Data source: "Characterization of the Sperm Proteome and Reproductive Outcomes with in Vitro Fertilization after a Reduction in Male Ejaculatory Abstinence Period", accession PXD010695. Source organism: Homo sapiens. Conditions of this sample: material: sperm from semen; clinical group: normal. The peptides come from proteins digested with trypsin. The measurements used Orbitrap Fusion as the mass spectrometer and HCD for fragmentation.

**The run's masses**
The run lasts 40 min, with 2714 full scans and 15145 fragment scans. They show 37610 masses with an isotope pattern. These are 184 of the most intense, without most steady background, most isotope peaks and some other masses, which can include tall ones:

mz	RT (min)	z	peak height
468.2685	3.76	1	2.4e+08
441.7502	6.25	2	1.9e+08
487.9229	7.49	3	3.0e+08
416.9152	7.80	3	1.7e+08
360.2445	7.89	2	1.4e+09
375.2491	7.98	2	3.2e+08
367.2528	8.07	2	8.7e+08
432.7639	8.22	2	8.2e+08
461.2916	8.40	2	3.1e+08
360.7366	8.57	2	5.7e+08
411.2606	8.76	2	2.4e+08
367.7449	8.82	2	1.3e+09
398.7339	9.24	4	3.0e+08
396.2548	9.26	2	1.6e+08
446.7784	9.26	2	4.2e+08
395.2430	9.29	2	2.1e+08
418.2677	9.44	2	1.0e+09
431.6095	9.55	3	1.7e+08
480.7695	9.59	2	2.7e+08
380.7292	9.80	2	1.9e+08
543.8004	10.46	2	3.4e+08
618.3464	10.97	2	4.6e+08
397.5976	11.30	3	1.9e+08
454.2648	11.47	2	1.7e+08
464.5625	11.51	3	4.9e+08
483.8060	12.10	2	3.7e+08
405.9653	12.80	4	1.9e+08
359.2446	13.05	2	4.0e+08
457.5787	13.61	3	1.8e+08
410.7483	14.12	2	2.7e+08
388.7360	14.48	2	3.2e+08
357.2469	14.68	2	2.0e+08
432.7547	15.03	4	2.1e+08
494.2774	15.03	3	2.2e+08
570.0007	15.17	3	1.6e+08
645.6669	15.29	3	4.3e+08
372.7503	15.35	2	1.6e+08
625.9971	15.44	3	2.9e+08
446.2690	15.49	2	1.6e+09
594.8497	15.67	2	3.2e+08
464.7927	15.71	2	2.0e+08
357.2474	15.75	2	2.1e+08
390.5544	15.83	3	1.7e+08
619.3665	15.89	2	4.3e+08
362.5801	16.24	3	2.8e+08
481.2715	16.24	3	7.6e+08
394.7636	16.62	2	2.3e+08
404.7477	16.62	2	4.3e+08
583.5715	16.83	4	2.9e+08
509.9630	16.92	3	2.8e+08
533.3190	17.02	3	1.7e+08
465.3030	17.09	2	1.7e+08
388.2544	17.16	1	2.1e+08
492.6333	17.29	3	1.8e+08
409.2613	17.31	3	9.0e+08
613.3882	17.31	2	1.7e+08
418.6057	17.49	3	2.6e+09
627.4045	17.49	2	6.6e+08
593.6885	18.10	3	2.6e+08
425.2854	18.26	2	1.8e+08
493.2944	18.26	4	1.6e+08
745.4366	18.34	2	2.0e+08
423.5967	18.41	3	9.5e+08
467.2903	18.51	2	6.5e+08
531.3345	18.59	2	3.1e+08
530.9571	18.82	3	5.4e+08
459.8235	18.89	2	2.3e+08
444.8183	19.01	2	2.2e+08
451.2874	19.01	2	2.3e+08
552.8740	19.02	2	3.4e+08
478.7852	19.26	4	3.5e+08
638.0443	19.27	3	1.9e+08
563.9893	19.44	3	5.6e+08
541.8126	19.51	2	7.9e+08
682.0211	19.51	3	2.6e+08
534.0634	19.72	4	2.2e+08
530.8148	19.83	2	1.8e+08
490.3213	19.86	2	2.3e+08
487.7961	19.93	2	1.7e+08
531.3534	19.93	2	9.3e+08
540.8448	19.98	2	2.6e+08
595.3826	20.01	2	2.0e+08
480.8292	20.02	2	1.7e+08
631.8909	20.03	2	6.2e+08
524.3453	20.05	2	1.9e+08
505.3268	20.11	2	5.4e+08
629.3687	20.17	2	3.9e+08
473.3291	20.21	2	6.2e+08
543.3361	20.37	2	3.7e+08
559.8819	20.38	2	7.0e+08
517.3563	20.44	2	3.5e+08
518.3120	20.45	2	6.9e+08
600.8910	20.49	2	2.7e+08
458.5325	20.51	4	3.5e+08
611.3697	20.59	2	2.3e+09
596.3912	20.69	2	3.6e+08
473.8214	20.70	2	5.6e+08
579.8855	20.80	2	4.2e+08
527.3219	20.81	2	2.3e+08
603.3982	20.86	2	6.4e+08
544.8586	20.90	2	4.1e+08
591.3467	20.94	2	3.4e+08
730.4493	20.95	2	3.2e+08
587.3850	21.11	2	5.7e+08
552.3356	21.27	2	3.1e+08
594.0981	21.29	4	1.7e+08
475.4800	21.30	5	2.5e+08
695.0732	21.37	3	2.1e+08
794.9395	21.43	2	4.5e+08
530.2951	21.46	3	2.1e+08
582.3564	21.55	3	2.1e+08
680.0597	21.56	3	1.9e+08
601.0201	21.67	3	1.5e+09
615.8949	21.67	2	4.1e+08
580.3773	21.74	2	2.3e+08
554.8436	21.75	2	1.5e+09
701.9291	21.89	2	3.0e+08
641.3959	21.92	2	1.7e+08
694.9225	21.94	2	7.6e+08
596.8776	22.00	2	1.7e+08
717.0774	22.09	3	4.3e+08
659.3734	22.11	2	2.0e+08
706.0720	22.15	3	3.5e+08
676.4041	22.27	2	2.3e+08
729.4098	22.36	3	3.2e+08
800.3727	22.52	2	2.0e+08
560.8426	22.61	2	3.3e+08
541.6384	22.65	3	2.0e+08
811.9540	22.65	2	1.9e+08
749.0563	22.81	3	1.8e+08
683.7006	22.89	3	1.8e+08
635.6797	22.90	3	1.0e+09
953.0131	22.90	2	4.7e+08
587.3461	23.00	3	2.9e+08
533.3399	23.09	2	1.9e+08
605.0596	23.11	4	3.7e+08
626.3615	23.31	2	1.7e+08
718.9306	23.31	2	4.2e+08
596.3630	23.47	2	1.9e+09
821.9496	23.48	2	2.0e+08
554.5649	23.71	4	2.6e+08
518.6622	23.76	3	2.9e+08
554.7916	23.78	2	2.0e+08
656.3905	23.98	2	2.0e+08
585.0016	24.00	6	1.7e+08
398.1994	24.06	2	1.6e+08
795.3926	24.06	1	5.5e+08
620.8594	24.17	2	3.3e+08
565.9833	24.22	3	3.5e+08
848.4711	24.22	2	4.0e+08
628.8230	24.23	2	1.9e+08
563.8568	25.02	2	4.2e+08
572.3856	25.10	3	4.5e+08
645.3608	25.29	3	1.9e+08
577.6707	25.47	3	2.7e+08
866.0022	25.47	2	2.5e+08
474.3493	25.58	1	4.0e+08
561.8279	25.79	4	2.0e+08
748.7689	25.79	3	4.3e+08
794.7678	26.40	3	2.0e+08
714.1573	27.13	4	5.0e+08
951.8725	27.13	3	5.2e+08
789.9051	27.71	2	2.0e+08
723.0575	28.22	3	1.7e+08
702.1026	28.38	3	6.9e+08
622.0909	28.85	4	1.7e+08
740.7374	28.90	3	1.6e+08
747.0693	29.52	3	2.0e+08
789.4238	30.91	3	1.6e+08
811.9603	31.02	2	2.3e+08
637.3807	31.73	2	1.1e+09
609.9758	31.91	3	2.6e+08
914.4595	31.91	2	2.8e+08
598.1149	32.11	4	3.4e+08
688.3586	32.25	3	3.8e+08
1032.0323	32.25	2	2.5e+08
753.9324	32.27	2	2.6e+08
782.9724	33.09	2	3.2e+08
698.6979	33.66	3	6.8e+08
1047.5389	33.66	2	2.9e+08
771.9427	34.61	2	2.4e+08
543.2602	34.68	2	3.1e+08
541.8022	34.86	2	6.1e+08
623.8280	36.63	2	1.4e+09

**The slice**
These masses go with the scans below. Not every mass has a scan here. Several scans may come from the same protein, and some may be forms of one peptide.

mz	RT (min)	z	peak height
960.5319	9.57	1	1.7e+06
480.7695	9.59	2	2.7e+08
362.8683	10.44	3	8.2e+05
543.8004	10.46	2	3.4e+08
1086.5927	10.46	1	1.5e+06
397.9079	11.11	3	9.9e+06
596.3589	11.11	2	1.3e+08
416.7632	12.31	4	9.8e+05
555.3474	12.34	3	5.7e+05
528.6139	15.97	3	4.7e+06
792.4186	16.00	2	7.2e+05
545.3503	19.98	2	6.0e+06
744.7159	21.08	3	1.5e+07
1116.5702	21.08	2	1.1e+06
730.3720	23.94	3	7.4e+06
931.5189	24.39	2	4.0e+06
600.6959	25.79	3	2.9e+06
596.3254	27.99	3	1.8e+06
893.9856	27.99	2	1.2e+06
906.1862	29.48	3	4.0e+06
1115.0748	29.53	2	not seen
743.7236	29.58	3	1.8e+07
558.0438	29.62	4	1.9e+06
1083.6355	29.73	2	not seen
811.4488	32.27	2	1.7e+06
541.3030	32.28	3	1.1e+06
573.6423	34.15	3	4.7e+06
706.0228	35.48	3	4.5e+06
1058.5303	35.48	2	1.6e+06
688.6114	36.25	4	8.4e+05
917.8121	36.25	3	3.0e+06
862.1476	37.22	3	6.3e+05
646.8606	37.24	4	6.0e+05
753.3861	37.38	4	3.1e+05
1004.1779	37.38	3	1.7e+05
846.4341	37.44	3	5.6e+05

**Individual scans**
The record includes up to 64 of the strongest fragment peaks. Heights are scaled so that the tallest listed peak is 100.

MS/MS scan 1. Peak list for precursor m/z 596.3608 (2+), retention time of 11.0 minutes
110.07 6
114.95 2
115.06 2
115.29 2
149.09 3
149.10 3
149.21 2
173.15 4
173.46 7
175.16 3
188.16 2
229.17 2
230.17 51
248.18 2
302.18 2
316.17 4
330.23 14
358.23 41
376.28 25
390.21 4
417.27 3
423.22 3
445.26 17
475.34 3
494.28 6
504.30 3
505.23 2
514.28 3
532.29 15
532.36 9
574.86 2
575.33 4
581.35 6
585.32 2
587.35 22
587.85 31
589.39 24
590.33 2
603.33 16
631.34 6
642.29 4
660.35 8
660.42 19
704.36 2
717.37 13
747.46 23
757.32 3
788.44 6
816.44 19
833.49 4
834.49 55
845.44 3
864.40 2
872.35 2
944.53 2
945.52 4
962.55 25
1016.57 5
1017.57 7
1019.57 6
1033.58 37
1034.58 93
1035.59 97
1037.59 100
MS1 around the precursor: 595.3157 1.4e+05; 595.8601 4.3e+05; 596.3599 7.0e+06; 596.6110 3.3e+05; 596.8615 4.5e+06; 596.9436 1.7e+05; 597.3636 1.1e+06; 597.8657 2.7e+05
Best match: (tmt)-QSSAGGVK(tmt)
Posterior probability: 0.99
Ions assigned:
  376.28 y1
  475.34 y2
  532.36 y3
  589.39 y4
  660.42 y5
  747.46 y6
  834.49 y7
  358.23 b1
  445.26 b2
  532.29 b3
  603.33 b4
  660.35 b5
  717.37 b6
  816.44 b7
  514.28 b3-H2O
  585.32 b4-H2O
  330.23 a1
  417.27 a2
  504.30 a3
  575.33 a4
  788.44 a7
  587.35 precursor-H2O²⁺
  587.85 precursor-NH3²⁺
  230.17 whole tag

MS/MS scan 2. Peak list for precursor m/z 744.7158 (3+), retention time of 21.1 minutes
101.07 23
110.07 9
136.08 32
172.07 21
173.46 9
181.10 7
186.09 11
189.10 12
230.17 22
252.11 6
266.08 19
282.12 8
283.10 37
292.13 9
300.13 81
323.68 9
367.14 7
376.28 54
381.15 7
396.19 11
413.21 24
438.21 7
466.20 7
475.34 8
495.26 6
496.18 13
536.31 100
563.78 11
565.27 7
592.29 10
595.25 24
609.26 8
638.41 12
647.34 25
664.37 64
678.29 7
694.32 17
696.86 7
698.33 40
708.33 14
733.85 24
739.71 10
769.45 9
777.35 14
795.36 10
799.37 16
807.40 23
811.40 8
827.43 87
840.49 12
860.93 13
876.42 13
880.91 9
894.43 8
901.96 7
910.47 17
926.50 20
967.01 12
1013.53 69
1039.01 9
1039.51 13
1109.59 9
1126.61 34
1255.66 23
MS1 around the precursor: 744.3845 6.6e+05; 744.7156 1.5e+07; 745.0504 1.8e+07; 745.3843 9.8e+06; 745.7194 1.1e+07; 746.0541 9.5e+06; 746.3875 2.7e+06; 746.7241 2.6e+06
Best match: NGQLVVDNHEISVYQC(cam)K(tmt)
Posterior probability: 0.99
Ions assigned:
  376.28 y1
  536.31 y2
  664.37 y3
  827.43 y4
  926.50 y5
  1013.53 y6
  1126.61 y7
  1255.66 y8
  696.86 y9²⁺
  811.40 y11²⁺
  860.93 y12²⁺
  910.47 y13²⁺
  967.01 y14²⁺
  172.07 b2
  300.13 b3
  413.21 b4
  647.34 y3-NH3
  1109.59 y7-NH3
  901.96 y13-NH3²⁺
  282.12 b3-H2O
  283.10 b3-NH3
  396.19 b4-NH3
  495.26 b5-NH3
  186.09 internal GQ
  252.11 internal NH
  292.13 internal YQ
  367.14 internal DNH
  381.15 internal NHE
  466.20 internal VDNH
  496.18 internal DNHE
  101.07 imm Q
  110.07 imm H
  136.08 imm Y
  230.17 whole tag

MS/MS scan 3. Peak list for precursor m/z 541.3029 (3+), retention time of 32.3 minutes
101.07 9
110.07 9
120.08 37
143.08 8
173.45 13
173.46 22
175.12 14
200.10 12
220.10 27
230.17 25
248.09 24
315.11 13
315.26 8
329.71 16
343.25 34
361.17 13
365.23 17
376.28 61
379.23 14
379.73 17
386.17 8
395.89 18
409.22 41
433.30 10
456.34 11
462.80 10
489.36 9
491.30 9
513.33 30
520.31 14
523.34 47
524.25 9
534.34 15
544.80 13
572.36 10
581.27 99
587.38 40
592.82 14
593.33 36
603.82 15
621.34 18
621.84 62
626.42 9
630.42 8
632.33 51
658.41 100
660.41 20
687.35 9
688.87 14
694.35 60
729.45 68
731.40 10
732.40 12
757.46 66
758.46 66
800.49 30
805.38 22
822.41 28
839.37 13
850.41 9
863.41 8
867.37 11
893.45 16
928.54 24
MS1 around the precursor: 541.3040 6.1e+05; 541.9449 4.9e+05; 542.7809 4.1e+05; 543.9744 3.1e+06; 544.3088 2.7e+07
Best match: (tmt)-LPFAAAQIGN(deam)SFR
Posterior probability: 0.99
Ions assigned:
  175.12 y1
  409.22 y3
  524.25 y4
  581.27 y5
  694.35 y6
  822.41 y7
  893.45 y8
  343.25 b1
  587.38 b3
  658.41 b4
  729.45 b5
  800.49 b6
  928.54 b7
  805.38 y7-NH3
  315.26 a1
  630.42 a4
  101.07 imm Q
  120.08 imm F
  230.17 whole tag

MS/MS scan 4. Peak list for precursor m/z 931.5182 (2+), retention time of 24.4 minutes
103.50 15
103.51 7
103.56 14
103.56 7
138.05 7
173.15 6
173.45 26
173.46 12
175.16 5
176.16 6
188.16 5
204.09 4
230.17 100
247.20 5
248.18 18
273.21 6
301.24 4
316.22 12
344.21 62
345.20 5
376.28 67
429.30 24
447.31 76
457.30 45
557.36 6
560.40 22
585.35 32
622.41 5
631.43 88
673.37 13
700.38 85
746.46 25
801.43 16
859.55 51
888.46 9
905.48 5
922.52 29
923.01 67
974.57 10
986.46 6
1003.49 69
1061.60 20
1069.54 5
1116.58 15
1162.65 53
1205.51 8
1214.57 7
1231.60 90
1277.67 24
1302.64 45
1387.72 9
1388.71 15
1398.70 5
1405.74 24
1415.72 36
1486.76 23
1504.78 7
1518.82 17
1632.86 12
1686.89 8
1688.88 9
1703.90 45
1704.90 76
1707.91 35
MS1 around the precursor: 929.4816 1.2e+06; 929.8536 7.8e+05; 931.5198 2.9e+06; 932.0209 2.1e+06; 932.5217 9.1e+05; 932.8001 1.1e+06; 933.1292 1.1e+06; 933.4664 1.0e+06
Best match: (tmt)-NIQDTSDLDAIAK(tmt)
Posterior probability: 0.99
Ions assigned:
  376.28 y1
  447.31 y2
  560.40 y3
  631.43 y4
  746.46 y5
  859.55 y6
  974.57 y7
  1061.60 y8
  1162.65 y9
  1277.67 y10
  1405.74 y11
  1518.82 y12
  344.21 b1
  457.30 b2
  585.35 b3
  700.38 b4
  801.43 b5
  888.46 b6
  1003.49 b7
  1116.58 b8
  1231.60 b9
  1302.64 b10
  1415.72 b11
  1486.76 b12
  1387.72 y11-H2O
  1388.71 y11-NH3
  986.46 b7-NH3
  1214.57 b9-NH3
  1398.70 b11-NH3
  316.22 a1
  429.30 a2
  557.36 a3
  922.52 precursor-H2O²⁺
  923.01 precursor-NH3²⁺
  230.17 whole tag

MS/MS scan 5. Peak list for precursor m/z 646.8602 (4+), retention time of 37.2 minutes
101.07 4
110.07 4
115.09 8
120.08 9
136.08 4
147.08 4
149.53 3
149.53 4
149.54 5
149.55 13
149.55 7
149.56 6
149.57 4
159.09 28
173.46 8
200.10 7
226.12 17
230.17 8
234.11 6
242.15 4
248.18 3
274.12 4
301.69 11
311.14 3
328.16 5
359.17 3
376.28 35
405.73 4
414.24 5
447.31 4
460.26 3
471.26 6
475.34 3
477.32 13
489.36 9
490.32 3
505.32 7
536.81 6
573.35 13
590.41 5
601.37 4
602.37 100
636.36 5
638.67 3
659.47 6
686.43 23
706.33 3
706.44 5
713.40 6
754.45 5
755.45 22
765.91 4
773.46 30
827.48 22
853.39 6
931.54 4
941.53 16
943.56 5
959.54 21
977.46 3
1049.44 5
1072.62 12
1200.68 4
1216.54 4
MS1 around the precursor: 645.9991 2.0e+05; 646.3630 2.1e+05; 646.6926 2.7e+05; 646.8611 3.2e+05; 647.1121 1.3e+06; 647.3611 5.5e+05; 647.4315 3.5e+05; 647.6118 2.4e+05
Best match: (tmt)-ETLISWLQAQMLNPQPEK(tmt)
Posterior probability: 0.99
Ions assigned:
  376.28 y1
  505.32 y2
  602.37 y3
  301.69 y3²⁺
  827.48 y5
  414.24 y5²⁺
  941.53 y6
  471.26 y6²⁺
  460.26 b2
  573.35 b3
  686.43 b4
  773.46 b5
  959.54 b6
  1072.62 b7
  1200.68 b8
  713.40 y4-NH3
  405.73 y5-NH3²⁺
  755.45 b5-H2O
  931.54 a6
  200.10 internal QA
  226.12 internal PQ
  242.15 internal LQ
  274.12 internal SW
  328.16 internal QAQ
  359.17 internal MLN
  101.07 imm Q
  159.09 imm W
  230.17 whole tag

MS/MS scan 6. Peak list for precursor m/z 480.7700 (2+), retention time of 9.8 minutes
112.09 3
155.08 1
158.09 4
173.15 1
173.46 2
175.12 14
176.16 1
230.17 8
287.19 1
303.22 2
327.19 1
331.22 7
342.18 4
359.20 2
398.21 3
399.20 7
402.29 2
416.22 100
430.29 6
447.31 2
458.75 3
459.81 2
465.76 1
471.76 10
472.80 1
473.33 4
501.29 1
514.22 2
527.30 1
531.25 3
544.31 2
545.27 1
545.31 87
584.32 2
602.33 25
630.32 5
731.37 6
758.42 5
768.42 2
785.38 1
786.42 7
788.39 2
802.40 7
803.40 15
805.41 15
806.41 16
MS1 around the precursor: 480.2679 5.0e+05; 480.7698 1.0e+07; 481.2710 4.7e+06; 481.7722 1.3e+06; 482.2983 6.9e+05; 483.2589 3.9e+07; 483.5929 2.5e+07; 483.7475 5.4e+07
Best match: (tmt)-TVDGPSR
Posterior probability: 0.99
Ions assigned:
  175.12 y1
  359.20 y3
  416.22 y4
  531.25 y5
  630.32 y6
  331.22 b1
  430.29 b2
  545.31 b3
  602.33 b4
  786.42 b6
  158.09 y1-NH3
  342.18 y3-NH3
  398.21 y4-H2O
  399.20 y4-NH3
  514.22 y5-NH3
  527.30 b3-H2O
  584.32 b4-H2O
  303.22 a1
  402.29 a2
  758.42 a6
  471.76 precursor-H2O²⁺
  155.08 internal GP
  112.09 imm R-NH3
  230.17 whole tag

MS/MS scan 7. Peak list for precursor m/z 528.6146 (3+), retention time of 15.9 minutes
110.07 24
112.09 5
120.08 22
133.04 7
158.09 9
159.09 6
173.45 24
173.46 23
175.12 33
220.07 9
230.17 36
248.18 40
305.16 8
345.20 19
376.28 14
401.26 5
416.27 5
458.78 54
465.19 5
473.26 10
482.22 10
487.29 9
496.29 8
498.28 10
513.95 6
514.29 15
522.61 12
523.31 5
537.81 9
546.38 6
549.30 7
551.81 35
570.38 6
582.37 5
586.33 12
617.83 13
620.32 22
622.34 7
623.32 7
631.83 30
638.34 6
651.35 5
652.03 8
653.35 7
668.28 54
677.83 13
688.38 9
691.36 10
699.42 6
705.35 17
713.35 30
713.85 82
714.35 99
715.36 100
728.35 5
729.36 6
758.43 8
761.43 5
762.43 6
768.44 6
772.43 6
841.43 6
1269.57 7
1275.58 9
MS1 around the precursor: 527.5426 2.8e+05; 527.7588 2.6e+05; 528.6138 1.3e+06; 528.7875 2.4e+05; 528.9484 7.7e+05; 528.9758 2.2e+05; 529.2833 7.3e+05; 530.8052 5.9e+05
Best match: (tmt)-DVK(tmt)N(deam)GEC(cam)FR
Posterior probability: 0.99
Ions assigned:
  175.12 y1
  482.22 y3
  668.28 y5
  620.32 y8²⁺
  345.20 b1
  401.26 b3²⁺
  458.78 b4²⁺
  487.29 b5²⁺
  551.81 b6²⁺
  631.83 b7²⁺
  158.09 y1-NH3
  305.16 y2-NH3
  465.19 y3-NH3
  416.27 a2
  522.61 precursor-H2O³⁺
  112.09 imm R-NH3
  120.08 imm F
  133.04 imm C(cam)
  230.17 whole tag

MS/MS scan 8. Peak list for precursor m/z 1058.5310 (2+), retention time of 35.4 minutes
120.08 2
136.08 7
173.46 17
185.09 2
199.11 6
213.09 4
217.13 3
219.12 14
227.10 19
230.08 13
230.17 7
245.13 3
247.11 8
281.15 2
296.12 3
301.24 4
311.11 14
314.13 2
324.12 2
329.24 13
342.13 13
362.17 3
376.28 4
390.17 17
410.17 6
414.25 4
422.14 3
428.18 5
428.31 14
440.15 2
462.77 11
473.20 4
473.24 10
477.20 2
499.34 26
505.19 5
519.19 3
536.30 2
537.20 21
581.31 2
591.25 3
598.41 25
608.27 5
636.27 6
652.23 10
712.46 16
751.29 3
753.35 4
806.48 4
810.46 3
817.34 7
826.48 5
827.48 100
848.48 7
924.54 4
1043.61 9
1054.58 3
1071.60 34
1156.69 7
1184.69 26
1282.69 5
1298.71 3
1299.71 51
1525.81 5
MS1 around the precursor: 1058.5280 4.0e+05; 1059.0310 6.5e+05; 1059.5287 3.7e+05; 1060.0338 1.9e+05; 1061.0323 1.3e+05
Best match: (tmt)-VVAVNDPFIDPEYM(ox)VY
Posterior probability: 0.99
Ions assigned:
  281.15 y2
  428.18 y3
  591.25 y4
  817.34 y6
  329.24 b1
  428.31 b2
  499.34 b3
  598.41 b4
  712.46 b5
  827.48 b6
  924.54 b7
  1071.60 b8
  1184.69 b9
  1299.71 b10
  1525.81 b12
  410.17 y3-H2O
  753.35 y6-CH4SO
  810.46 b6-NH3
  1054.58 b8-NH3
  1282.69 b10-NH3
  301.24 a1
  1043.61 a8
  1156.69 a9
  185.09 internal DP-CO
  199.11 internal PE-CO
  213.09 internal DP
  217.13 internal PF-CO
  219.12 internal M(ox)V-CO
  227.10 internal PE
  245.13 internal PF
  247.11 internal M(ox)V
  311.11 internal YM(ox)
  324.12 internal DPE-H2O
  342.13 internal DPE
  390.17 internal PEY
  422.14 internal EYM(ox)-H2O
  440.15 internal EYM(ox)
  473.24 internal DPFI
  505.19 internal DPEY
  537.20 internal PEYM(ox)
  636.27 internal PEYM(ox)V
  120.08 imm F
  136.08 imm Y
  230.17 whole tag

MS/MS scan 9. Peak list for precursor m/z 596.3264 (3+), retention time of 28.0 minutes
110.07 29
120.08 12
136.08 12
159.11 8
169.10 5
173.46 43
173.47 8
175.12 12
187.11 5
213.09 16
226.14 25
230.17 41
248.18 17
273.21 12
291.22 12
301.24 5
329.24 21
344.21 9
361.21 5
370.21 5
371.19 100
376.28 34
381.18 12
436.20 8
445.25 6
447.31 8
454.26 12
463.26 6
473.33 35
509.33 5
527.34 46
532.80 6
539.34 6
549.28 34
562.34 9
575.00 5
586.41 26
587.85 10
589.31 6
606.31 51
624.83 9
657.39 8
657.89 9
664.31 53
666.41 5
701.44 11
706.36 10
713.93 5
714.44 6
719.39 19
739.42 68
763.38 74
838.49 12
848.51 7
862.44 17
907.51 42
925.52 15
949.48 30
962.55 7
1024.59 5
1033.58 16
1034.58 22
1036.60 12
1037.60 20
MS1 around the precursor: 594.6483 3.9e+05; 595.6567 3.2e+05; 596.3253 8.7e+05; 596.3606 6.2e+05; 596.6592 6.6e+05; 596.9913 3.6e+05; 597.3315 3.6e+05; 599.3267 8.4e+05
Best match: (tmt)-VPTPDVSVVDLTC(cam)R
Posterior probability: 0.99
Ions assigned:
  175.12 y1
  436.20 y3
  549.28 y4
  664.31 y5
  763.38 y6
  862.44 y7
  949.48 y8
  329.24 b1
  527.34 b3
  739.42 b5
  838.49 b6
  925.52 b7
  1024.59 b8
  509.33 b3-H2O
  907.51 b7-H2O
  301.24 a1
  230.17 whole tag

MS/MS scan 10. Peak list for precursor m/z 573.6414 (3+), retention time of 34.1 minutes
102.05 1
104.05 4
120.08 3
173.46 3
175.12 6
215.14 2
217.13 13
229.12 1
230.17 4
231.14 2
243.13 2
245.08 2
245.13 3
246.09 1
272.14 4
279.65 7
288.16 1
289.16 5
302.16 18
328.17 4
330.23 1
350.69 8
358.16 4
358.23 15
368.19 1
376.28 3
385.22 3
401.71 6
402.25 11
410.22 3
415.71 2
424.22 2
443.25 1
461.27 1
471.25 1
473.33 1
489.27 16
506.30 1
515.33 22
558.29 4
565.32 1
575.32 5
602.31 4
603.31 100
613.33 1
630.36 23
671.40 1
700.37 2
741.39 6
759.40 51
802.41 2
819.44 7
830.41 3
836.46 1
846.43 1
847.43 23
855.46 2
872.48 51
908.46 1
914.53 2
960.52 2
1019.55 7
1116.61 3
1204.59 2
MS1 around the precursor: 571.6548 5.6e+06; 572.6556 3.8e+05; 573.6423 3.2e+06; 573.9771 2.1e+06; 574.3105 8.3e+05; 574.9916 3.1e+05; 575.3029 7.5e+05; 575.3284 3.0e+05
Best match: (tmt)-QMNPFIEDILNR
Posterior probability: 0.99
Ions assigned:
  175.12 y1
  289.16 y2
  402.25 y3
  515.33 y4
  630.36 y5
  759.40 y6
  872.48 y7
  1019.55 y8
  1116.61 y9
  358.23 b1
  489.27 b2
  603.31 b3
  700.37 b4
  847.43 b5
  960.52 b6
  1204.59 b8
  272.14 y2-NH3
  385.22 y3-NH3
  613.33 y5-NH3
  741.39 y6-H2O
  855.46 y7-NH3
  830.41 b5-NH3
  330.23 a1
  461.27 a2
  575.32 a3
  819.44 a5
  215.14 internal IE-CO
  217.13 internal PF-CO
  229.12 internal DI
  243.13 internal IE
  245.08 internal ED
  245.13 internal PF
  246.09 internal MN
  358.16 internal IED
  471.25 internal IEDI
  102.05 imm E
  104.05 imm M
  120.08 imm F
  230.17 whole tag

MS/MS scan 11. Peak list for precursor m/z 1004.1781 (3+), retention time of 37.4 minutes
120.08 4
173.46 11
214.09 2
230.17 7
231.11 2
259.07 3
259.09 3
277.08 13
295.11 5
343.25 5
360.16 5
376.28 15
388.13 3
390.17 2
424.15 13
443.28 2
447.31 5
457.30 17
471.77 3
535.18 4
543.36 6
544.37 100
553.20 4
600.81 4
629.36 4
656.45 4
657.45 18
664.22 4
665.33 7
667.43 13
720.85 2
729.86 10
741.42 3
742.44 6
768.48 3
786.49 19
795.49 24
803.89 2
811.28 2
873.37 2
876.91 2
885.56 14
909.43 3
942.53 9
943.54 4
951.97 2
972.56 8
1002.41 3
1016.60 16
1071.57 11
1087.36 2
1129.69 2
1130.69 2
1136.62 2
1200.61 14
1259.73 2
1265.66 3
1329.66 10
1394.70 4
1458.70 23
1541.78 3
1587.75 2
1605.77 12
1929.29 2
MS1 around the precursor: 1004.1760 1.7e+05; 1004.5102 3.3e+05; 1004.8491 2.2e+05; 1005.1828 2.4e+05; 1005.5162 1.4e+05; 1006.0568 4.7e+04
Best match: (tmt)-INPLQM(ox)EEEEFM(ox)EIMVEIPAK(tmt)
Posterior probability: 0.99
Ions assigned:
  376.28 y1
  447.31 y2
  544.37 y3
  657.45 y4
  786.49 y5
  885.56 y6
  443.28 y6²⁺
  1016.60 y7
  1129.69 y8
  343.25 b1
  457.30 b2
  667.43 b4
  795.49 b5
  942.53 b6
  1071.57 b7
  1200.61 b8
  1329.66 b9
  1458.70 b10
  1605.77 b11
  768.48 y5-H2O
  1136.62 b8-CH4SO
  1265.66 b9-CH4SO
  1394.70 b10-CH4SO
  1541.78 b11-CH4SO
  1587.75 b11-H2O
  231.11 internal MV
  259.07 internal M(ox)E-H2O
  259.09 internal EE
  277.08 internal M(ox)E
  295.11 internal FM(ox)
  360.16 internal MVE
  388.13 internal EEE
  390.17 internal M(ox)EI
  424.15 internal EFM(ox)
  553.20 internal EEFM(ox)
  120.08 imm F
  230.17 whole tag
  1130.69 y8 M+1

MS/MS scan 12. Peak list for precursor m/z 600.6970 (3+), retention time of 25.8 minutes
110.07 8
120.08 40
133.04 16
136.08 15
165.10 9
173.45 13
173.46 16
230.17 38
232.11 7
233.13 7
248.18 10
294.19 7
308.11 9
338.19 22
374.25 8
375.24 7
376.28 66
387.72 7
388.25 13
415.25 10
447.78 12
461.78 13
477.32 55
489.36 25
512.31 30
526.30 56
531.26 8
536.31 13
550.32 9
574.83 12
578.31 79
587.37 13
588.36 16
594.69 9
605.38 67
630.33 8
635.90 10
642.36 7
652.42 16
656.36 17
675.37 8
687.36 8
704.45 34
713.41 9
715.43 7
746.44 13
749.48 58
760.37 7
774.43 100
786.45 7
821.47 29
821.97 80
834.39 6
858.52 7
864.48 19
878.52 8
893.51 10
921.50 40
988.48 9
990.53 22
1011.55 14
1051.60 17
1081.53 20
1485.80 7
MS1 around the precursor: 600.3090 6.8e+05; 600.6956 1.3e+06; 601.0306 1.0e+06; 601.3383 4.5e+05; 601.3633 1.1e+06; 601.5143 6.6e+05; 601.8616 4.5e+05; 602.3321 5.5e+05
Best match: (tmt)-K(tmt)GMFEPYLK(tmt)
Posterior probability: 0.99
Ions assigned:
  376.28 y1
  489.36 y2
  652.42 y3
  749.48 y4
  375.24 y4²⁺
  878.52 y5
  388.25 b3²⁺
  461.78 b4²⁺
  1051.60 b5
  526.30 b5²⁺
  574.83 b6²⁺
  656.36 b7²⁺
  594.69 precursor-H2O³⁺
  120.08 imm F
  136.08 imm Y
  230.17 whole tag

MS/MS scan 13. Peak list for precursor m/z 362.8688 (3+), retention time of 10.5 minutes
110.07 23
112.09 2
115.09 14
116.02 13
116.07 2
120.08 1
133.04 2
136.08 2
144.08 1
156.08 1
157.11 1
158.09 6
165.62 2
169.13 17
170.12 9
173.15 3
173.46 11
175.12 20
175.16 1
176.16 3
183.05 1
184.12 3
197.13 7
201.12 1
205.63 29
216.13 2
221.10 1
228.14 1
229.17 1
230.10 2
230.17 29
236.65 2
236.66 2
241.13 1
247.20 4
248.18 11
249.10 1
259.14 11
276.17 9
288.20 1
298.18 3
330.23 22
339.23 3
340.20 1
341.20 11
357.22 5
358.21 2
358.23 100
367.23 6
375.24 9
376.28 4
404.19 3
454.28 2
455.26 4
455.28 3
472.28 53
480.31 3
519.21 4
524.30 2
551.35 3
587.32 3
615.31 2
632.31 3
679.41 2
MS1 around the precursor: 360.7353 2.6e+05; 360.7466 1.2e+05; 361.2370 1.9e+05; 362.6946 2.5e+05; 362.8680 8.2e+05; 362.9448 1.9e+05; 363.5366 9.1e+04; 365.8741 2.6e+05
Best match: (tmt)-QPC(cam)PVTR
Posterior probability: 0.99
Ions assigned:
  175.12 y1
  276.17 y2
  375.24 y3
  472.28 y4
  236.65 y4²⁺
  632.31 y5
  358.23 b1
  455.28 b2
  615.31 b3
  157.11 y1-H2O
  158.09 y1-NH3
  259.14 y2-NH3
  357.22 y3-H2O
  358.21 y3-NH3
  454.28 y4-H2O
  455.26 y4-NH3
  330.23 a1
  587.32 a3
  169.13 internal PV-CO
  197.13 internal PV
  201.12 internal VT
  298.18 internal PVT
  112.09 imm R-NH3
  133.04 imm C(cam)
  230.17 whole tag

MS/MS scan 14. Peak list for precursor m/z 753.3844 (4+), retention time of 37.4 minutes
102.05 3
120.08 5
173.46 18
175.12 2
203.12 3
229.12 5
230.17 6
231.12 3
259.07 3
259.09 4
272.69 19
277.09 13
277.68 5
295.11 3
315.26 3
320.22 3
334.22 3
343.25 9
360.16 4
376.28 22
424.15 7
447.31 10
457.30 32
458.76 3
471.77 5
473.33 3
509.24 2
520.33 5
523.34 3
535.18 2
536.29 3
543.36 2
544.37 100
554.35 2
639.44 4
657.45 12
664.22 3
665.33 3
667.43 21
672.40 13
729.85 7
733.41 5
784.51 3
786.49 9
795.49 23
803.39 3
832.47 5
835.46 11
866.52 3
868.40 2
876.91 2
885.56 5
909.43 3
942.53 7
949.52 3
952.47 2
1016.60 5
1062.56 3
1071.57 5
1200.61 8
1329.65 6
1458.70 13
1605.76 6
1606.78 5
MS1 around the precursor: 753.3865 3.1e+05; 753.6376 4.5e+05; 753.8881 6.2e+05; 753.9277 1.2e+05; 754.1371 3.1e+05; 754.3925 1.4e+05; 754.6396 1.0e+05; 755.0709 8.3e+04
Same neutral mass as scan 11, in a different charge state and at about the same time. Shared peaks include that scan's b11, y1, y2, y3, y4, y5, y6 and y7.
Best match: (tmt)-INPLQM(ox)EEEEFM(ox)EIMVEIPAK(tmt)
Posterior probability: 0.95
Ions assigned:
  376.28 y1
  447.31 y2
  544.37 y3
  272.69 y3²⁺
  657.45 y4
  786.49 y5
  885.56 y6
  1016.60 y7
  343.25 b1
  457.30 b2
  554.35 b3
  667.43 b4
  795.49 b5
  942.53 b6
  1071.57 b7
  1200.61 b8
  1329.65 b9
  1458.70 b10
  1605.76 b11
  639.44 y4-H2O
  315.26 a1
  203.12 internal MV-CO
  229.12 internal VE
  231.12 internal MV
  259.07 internal M(ox)E-H2O
  259.09 internal EE
  277.09 internal M(ox)E
  295.11 internal FM(ox)
  360.16 internal MVE
  424.15 internal EFM(ox)
  102.05 imm E
  120.08 imm F
  230.17 whole tag

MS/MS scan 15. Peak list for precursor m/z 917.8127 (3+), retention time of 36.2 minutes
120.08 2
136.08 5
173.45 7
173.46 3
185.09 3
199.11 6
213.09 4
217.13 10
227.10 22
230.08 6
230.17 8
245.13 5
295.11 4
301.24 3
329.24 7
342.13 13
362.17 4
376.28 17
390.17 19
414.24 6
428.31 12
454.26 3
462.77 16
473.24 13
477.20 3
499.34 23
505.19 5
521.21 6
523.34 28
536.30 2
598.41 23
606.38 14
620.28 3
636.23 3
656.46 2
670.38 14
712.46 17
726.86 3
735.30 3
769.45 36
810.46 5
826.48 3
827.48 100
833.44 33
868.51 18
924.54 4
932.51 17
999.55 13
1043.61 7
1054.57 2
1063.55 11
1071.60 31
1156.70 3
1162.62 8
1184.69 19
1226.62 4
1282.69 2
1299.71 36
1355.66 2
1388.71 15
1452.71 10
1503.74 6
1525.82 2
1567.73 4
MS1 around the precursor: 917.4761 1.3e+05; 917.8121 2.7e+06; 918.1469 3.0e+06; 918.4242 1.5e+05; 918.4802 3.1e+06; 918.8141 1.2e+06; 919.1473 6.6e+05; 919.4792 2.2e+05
Against scan 8, the neutral mass is about 635.37 Da heavier. Recurring here: scan 8's b4, b5, b6, b7, b8, b9, b10 and b12. Shifted by that mass: that scan's y3 to 1063.55 (y6 here), y4 to 1226.62 (y7 here), y6 to 1452.71 (y9 here).
Best match: (tmt)-VVAVNDPFIDPEYMVYM(ox)FK(tmt)
Posterior probability: 0.99
Ions assigned:
  376.28 y1
  523.34 y2
  670.38 y3
  833.44 y4
  932.51 y5
  1063.55 y6
  1226.62 y7
  1355.66 y8
  1452.71 y9
  726.86 y9²⁺
  1567.73 y10
  329.24 b1
  428.31 b2
  499.34 b3
  598.41 b4
  712.46 b5
  827.48 b6
  924.54 b7
  1071.60 b8
  1184.69 b9
  1299.71 b10
  1525.82 b12
  606.38 y3-CH4SO
  769.45 y4-CH4SO
  868.51 y5-CH4SO
  999.55 y6-CH4SO
  1162.62 y7-CH4SO
  1388.71 y9-CH4SO
  1503.74 y10-CH4SO
  810.46 b6-NH3
  1054.57 b8-NH3
  1282.69 b10-NH3
  301.24 a1
  1043.61 a8
  1156.70 a9
  185.09 internal DP-CO
  199.11 internal PE-CO
  213.09 internal DP
  217.13 internal PF-CO
  227.10 internal PE
  230.08 internal ND
  245.13 internal PF
  295.11 internal YM
  342.13 internal DPE
  390.17 internal PEY
  473.24 internal DPFI
  505.19 internal DPEY
  521.21 internal PEYM
  620.28 internal PEYMV
  120.08 imm F
  136.08 imm Y
  230.17 whole tag

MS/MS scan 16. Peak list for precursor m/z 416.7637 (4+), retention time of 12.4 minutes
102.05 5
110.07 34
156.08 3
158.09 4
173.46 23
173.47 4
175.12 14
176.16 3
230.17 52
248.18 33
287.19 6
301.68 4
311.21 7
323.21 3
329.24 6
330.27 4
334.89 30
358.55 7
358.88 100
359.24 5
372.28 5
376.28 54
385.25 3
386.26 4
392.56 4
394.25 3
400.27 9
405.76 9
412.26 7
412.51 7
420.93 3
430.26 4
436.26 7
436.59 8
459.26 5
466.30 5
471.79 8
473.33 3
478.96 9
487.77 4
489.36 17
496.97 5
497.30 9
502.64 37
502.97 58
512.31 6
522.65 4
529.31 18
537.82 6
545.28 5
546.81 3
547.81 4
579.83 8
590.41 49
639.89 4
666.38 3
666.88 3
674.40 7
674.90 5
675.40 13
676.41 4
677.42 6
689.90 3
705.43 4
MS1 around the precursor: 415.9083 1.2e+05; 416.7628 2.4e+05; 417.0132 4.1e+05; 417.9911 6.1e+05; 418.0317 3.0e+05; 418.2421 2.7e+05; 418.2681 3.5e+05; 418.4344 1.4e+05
Best match: (tmt)-RSEK(tmt)DTLK(tmt)
Posterior probability: 0.99
Ions assigned:
  376.28 y1
  489.36 y2
  590.41 y3
  705.43 y4
  639.89 y7²⁺
  301.68 b3²⁺
  537.82 b5²⁺
  358.88 b5³⁺
  392.56 b6³⁺
  430.26 b7³⁺
  287.19 y3-NH3²⁺
  471.79 b4-NH3²⁺
  529.31 b5-NH3²⁺
  579.83 b6-NH3²⁺
  412.26 precursor-H2O⁴⁺
  412.51 precursor-NH3⁴⁺
  102.05 imm E
  230.17 whole tag

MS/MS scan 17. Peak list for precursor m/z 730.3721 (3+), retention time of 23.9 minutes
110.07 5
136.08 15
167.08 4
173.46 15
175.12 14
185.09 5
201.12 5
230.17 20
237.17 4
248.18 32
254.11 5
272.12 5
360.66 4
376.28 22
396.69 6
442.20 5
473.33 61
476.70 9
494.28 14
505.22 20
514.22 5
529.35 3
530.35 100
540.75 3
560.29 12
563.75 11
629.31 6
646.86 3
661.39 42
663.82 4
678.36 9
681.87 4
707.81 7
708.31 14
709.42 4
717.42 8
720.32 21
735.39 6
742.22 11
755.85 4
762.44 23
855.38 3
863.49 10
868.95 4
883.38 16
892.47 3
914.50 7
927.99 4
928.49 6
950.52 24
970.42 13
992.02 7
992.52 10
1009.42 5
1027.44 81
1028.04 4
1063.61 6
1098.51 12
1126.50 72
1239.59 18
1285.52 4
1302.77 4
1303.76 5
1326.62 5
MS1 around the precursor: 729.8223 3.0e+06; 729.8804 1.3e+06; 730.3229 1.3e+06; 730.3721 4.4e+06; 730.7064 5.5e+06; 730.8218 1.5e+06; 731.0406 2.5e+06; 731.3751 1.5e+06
Best match: (tmt)-SQDC(cam)YSGVISTTMGPK(tmt)
Posterior probability: 0.99
Ions assigned:
  376.28 y1
  473.33 y2
  237.17 y2²⁺
  530.35 y3
  661.39 y4
  762.44 y5
  863.49 y6
  950.52 y7
  1063.61 y8
  560.29 b3
  720.32 b4
  883.38 b5
  970.42 b6
  1027.44 b7
  1126.50 b8
  1239.59 b9
  1326.62 b10
  1009.42 b7-H2O
  1098.51 a8
  201.12 internal IS
  136.08 imm Y
  230.17 whole tag

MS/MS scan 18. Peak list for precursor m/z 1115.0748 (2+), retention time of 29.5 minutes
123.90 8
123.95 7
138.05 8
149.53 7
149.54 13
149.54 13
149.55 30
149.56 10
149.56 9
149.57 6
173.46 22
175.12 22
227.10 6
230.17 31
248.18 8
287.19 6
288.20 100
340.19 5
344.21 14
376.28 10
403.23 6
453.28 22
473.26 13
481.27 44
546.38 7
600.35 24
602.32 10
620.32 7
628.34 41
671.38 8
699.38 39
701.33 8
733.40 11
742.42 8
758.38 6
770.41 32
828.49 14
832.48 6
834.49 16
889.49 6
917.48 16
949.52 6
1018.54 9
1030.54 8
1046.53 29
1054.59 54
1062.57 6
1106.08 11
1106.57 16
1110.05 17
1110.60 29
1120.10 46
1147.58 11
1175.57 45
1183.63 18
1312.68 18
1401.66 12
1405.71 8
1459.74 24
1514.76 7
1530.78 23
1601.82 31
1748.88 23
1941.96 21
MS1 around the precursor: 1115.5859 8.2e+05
Best match: (tmt)-GGHFAAFEEPELLAQDIR
Posterior probability: 0.99
Ions assigned:
  175.12 y1
  288.20 y2
  403.23 y3
  602.32 y5
  828.49 y7
  1054.59 y9
  1183.63 y10
  1312.68 y11
  1459.74 y12
  1530.78 y13
  1601.82 y14
  1748.88 y15
  287.19 b1
  344.21 b2
  481.27 b3
  628.34 b4
  699.38 b5
  770.41 b6
  917.48 b7
  1046.53 b8
  1175.57 b9
  1401.66 b11
  701.33 b11²⁺
  1514.76 b12
  1941.96 b16
  453.28 a3
  600.35 a4
  671.38 a5
  742.42 a6
  889.49 a7
  1147.58 a9
  1106.08 precursor-H2O²⁺
  1106.57 precursor-NH3²⁺
  227.10 internal EP
  340.19 internal PEL
  230.17 whole tag

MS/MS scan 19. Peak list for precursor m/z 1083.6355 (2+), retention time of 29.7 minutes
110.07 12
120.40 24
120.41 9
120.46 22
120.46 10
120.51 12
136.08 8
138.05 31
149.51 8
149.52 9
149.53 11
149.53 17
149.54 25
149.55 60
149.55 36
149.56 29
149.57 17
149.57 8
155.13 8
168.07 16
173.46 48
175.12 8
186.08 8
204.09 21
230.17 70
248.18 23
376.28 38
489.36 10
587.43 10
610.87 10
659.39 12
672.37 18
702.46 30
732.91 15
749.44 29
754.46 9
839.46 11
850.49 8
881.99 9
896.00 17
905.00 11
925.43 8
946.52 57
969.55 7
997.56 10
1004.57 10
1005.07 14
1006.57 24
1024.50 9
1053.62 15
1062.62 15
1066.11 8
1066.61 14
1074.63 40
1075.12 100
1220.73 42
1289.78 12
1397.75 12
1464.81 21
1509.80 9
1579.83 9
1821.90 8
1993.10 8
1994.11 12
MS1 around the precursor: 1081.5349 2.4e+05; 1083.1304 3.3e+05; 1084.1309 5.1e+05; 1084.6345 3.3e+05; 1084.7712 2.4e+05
Best match: (tmt)-K(tmt)DEDLFREWLK(tmt)
Posterior probability: 0.98
Ions assigned:
  376.28 y1
  489.36 y2
  1220.73 y7
  610.87 y7²⁺
  1464.81 y9
  732.91 y9²⁺
  1579.83 y10
  587.43 b1
  702.46 b2
  946.52 b4
  839.46 b9²⁺
  896.00 b10²⁺
  1074.63 precursor-H2O²⁺
  1075.12 precursor-NH3²⁺
  230.17 whole tag

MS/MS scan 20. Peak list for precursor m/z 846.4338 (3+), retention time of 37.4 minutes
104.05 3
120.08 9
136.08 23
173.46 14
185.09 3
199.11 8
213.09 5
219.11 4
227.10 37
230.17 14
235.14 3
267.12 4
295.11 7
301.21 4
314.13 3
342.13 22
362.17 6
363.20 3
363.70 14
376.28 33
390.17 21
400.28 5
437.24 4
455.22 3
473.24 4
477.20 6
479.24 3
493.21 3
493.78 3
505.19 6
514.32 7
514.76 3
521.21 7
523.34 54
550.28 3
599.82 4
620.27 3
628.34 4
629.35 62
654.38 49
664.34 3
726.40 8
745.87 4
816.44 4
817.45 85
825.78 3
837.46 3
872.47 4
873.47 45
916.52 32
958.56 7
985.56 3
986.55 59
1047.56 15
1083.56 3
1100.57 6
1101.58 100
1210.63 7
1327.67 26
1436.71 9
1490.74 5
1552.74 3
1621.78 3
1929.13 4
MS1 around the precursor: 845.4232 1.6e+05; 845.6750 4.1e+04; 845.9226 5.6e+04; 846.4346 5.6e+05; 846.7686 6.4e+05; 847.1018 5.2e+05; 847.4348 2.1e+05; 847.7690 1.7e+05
Best match: (tmt)-AVNDPFIDPEYMVYMFK(tmt)
Posterior probability: 0.99
Ions assigned:
  376.28 y1
  523.34 y2
  654.38 y3
  817.45 y4
  916.52 y5
  1047.56 y6
  1210.63 y7
  1436.71 y9
  301.21 b1
  400.28 b2
  514.32 b3
  629.35 b4
  726.40 b5
  873.47 b6
  986.55 b7
  1101.58 b8
  1327.67 b10
  1490.74 b11
  1621.78 b12
  1083.56 b8-H2O
  958.56 a7
  185.09 internal DP-CO
  199.11 internal PE-CO
  213.09 internal DP
  227.10 internal PE
  267.12 internal YM-CO
  295.11 internal YM
  342.13 internal DPE
  390.17 internal PEY
  455.22 internal IDPE
  473.24 internal DPFI
  505.19 internal DPEY
  521.21 internal PEYM
  620.27 internal PEYMV
  104.05 imm M
  120.08 imm F
  136.08 imm Y
  230.17 whole tag

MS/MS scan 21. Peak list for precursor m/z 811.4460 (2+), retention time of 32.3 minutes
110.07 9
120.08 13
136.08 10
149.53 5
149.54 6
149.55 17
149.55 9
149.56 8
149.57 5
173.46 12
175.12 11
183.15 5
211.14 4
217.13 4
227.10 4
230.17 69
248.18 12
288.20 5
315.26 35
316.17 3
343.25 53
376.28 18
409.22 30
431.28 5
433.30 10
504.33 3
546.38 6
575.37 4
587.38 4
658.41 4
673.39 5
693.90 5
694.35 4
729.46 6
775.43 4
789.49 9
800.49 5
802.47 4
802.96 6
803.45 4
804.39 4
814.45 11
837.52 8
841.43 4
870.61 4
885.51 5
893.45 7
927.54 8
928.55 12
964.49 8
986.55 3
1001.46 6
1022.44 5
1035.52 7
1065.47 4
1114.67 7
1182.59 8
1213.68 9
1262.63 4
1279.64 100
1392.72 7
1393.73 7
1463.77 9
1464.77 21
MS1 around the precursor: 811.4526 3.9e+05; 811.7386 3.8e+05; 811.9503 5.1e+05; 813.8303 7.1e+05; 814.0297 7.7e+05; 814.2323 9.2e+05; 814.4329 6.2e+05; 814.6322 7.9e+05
Same neutral mass as scan 3, in a different charge state and at about the same time. Shared peaks include that scan's b4, b5, b6, b7, y1, y3, y6 and y8.
Best match: (tmt)-LPFAAAQIGN(deam)SFR
Posterior probability: 0.98
Ions assigned:
  175.12 y1
  409.22 y3
  694.35 y6
  893.45 y8
  1035.52 y10
  1182.59 y11
  1279.64 y12
  343.25 b1
  587.38 b3
  658.41 b4
  729.46 b5
  800.49 b6
  928.55 b7
  1213.68 b10
  804.39 y7-H2O
  315.26 a1
  316.17 internal PFA
  120.08 imm F
  230.17 whole tag

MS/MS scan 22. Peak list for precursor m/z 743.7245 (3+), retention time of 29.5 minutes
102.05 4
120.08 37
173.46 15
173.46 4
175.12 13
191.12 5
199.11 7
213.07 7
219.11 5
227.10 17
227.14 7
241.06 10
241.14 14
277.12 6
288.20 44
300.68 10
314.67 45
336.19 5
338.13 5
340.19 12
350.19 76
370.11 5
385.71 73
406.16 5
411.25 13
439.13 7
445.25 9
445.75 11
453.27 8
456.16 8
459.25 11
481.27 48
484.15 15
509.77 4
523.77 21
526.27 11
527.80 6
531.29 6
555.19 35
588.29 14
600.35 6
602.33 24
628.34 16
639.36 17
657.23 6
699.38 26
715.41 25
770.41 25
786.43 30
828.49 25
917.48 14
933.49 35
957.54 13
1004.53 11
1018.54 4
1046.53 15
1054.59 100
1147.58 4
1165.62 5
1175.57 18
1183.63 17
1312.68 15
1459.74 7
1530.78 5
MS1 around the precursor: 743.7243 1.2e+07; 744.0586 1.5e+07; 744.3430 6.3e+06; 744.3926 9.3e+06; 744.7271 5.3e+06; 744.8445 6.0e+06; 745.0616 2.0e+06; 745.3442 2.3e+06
Same neutral mass as scan 18, in a different charge state and at about the same time. The peaks in common include that scan's y2, y5, y7, y9, y10, y11, y12 and y13.
Best match: (tmt)-GGHFAAFEEPELLAQDIR
Posterior probability: 0.99
Ions assigned:
  175.12 y1
  288.20 y2
  531.29 y4
  602.33 y5
  715.41 y6
  828.49 y7
  957.54 y8
  1054.59 y9
  527.80 y9²⁺
  1183.63 y10
  1312.68 y11
  1459.74 y12
  1530.78 y13
  481.27 b3
  241.14 b3²⁺
  628.34 b4
  314.67 b4²⁺
  699.38 b5
  350.19 b5²⁺
  770.41 b6
  385.71 b6²⁺
  917.48 b7
  459.25 b7²⁺
  1046.53 b8
  523.77 b8²⁺
  1175.57 b9
  588.29 b9²⁺
  1165.62 y10-H2O
  453.27 a3
  600.35 a4
  1147.58 a9
  191.12 internal FA-CO
  199.11 internal EP-CO
  219.11 internal FA
  227.10 internal EP
  277.12 internal FE
  340.19 internal PEL
  406.16 internal FEE
  102.05 imm E
  120.08 imm F

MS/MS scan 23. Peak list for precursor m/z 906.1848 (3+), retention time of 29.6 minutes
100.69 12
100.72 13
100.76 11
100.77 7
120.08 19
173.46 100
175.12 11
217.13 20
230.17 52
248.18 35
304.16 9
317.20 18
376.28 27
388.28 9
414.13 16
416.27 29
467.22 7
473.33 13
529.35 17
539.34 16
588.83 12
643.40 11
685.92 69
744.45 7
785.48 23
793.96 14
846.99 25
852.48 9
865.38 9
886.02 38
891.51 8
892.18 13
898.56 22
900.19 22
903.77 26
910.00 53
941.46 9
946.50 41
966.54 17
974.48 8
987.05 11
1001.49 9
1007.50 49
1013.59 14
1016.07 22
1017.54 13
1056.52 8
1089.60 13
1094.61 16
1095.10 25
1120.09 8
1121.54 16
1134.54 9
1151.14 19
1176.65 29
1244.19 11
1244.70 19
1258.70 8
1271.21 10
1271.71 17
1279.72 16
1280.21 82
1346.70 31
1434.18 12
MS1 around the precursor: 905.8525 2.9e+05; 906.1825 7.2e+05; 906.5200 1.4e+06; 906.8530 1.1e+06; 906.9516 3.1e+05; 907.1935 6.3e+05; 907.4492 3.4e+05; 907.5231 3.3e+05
Best match: (tmt)-SVINTSDAITDK(tmt)DIVFYK(tmt)
Posterior probability: 0.99
Ions assigned:
  376.28 y1
  539.34 y2
  785.48 y4
  898.56 y5
  1013.59 y6
  685.92 y7²⁺
  793.96 y9²⁺
  886.02 y11²⁺
  987.05 y13²⁺
  1094.61 y15²⁺
  1151.14 y16²⁺
  317.20 b1
  416.27 b2
  529.35 b3
  643.40 b4
  744.45 b5
  946.50 b7
  1017.54 b8
  1346.70 b11
  852.48 b12²⁺
  910.00 b13²⁺
  966.54 b14²⁺
  1016.07 b15²⁺
  1089.60 b16²⁺
  388.28 a2
  900.19 precursor-H2O³⁺
  120.08 imm F
  230.17 whole tag
  1095.10 y15²⁺ M+1

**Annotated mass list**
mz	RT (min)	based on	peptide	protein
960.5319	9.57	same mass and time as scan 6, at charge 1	(tmt)-TVDGPSR	GAPDHS
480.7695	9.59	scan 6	(tmt)-TVDGPSR	GAPDHS
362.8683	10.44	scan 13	(tmt)-QPC(cam)PVTR	GAPDHS
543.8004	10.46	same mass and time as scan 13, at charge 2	(tmt)-QPC(cam)PVTR	GAPDHS
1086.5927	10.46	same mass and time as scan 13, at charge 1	(tmt)-QPC(cam)PVTR	GAPDHS
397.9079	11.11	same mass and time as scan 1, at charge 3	(tmt)-QSSAGGVK(tmt)	SPANXC (or a close relative)
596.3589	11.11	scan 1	(tmt)-QSSAGGVK(tmt)	SPANXC (or a close relative)
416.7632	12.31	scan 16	(tmt)-RSEK(tmt)DTLK(tmt)	ABCF3
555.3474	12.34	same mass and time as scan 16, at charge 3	(tmt)-RSEK(tmt)DTLK(tmt)	ABCF3
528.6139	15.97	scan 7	(tmt)-DVK(tmt)N(deam)GEC(cam)FR	GARS1
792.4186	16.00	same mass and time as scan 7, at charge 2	(tmt)-DVK(tmt)N(deam)GEC(cam)FR	GARS1
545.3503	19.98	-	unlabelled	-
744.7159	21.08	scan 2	NGQLVVDNHEISVYQC(cam)K(tmt)	GAPDHS
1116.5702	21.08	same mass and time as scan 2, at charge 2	NGQLVVDNHEISVYQC(cam)K(tmt)	GAPDHS
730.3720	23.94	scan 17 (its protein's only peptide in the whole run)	(tmt)-SQDC(cam)YSGVISTTMGPK(tmt)	PINLYP (rests on one peptide)
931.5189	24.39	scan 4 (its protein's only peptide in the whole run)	(tmt)-NIQDTSDLDAIAK(tmt)	FAM120A (rests on one peptide)
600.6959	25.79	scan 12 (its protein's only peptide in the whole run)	(tmt)-K(tmt)GMFEPYLK(tmt)	AP3B1 (rests on one peptide)
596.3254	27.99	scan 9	(tmt)-VPTPDVSVVDLTC(cam)R	GAPDHS
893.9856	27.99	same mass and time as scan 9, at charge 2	(tmt)-VPTPDVSVVDLTC(cam)R	GAPDHS
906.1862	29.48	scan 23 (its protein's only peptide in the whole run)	(tmt)-SVINTSDAITDK(tmt)DIVFYK(tmt)	CYP4F8 (rests on one peptide)
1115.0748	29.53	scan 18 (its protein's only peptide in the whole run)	(tmt)-GGHFAAFEEPELLAQDIR	EPHX1 (rests on one peptide)
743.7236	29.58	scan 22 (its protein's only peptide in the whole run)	(tmt)-GGHFAAFEEPELLAQDIR	EPHX1 (rests on one peptide)
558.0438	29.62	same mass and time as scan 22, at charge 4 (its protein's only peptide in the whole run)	(tmt)-GGHFAAFEEPELLAQDIR	EPHX1 (rests on one peptide)
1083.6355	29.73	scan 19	(tmt)-K(tmt)DEDLFREWLK(tmt)	BANF1
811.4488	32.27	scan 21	(tmt)-LPFAAAQIGN(deam)SFR	GARS1
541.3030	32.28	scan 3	(tmt)-LPFAAAQIGN(deam)SFR	GARS1
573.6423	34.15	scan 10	(tmt)-QMNPFIEDILNR	XPOT
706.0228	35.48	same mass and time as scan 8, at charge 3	(tmt)-VVAVNDPFIDPEYM(ox)VY	GAPDHS
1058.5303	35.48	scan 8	(tmt)-VVAVNDPFIDPEYM(ox)VY	GAPDHS
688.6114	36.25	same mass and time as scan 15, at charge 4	(tmt)-VVAVNDPFIDPEYMVYM(ox)FK(tmt)	GAPDHS
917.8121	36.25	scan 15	(tmt)-VVAVNDPFIDPEYMVYM(ox)FK(tmt)	GAPDHS
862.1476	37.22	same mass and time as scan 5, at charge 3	(tmt)-ETLISWLQAQMLNPQPEK(tmt)	XPOT
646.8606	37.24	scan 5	(tmt)-ETLISWLQAQMLNPQPEK(tmt)	XPOT
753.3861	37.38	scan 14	(tmt)-INPLQM(ox)EEEEFM(ox)EIMVEIPAK(tmt)	SPANXC (or a close relative)
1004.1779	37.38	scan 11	(tmt)-INPLQM(ox)EEEEFM(ox)EIMVEIPAK(tmt)	SPANXC (or a close relative)
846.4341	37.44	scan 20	(tmt)-AVNDPFIDPEYMVYMFK(tmt)	GAPDHS

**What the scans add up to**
- Scans 1, 11 and 14: 2 peptides of Sperm protein associated with the nucleus on the X chromosome C (SPANXC, Q9NY87). These scans cover residues 4-11 and 77-97 of its 97 residues. Each could also come from a close relative.
- Scans 2, 6, 8, 9, 13, 15 and 20: 7 peptides of Glyceraldehyde-3-phosphate dehydrogenase, testis-specific (GAPDHS, O14556). These scans cover residues 19-25, 101-119, 135-151, 259-265 and 307-320 of its 408 residues.
- Scans 3, 7 and 21: 2 peptides of Glycine--tRNA ligase (GARS1, P41250). These scans cover residues 205-213 and 319-331 of its 739 residues.
- Scans 5 and 10: 2 peptides of Exportin-T (XPOT, O43592). These scans cover residues 81-98 and 558-569 of its 962 residues.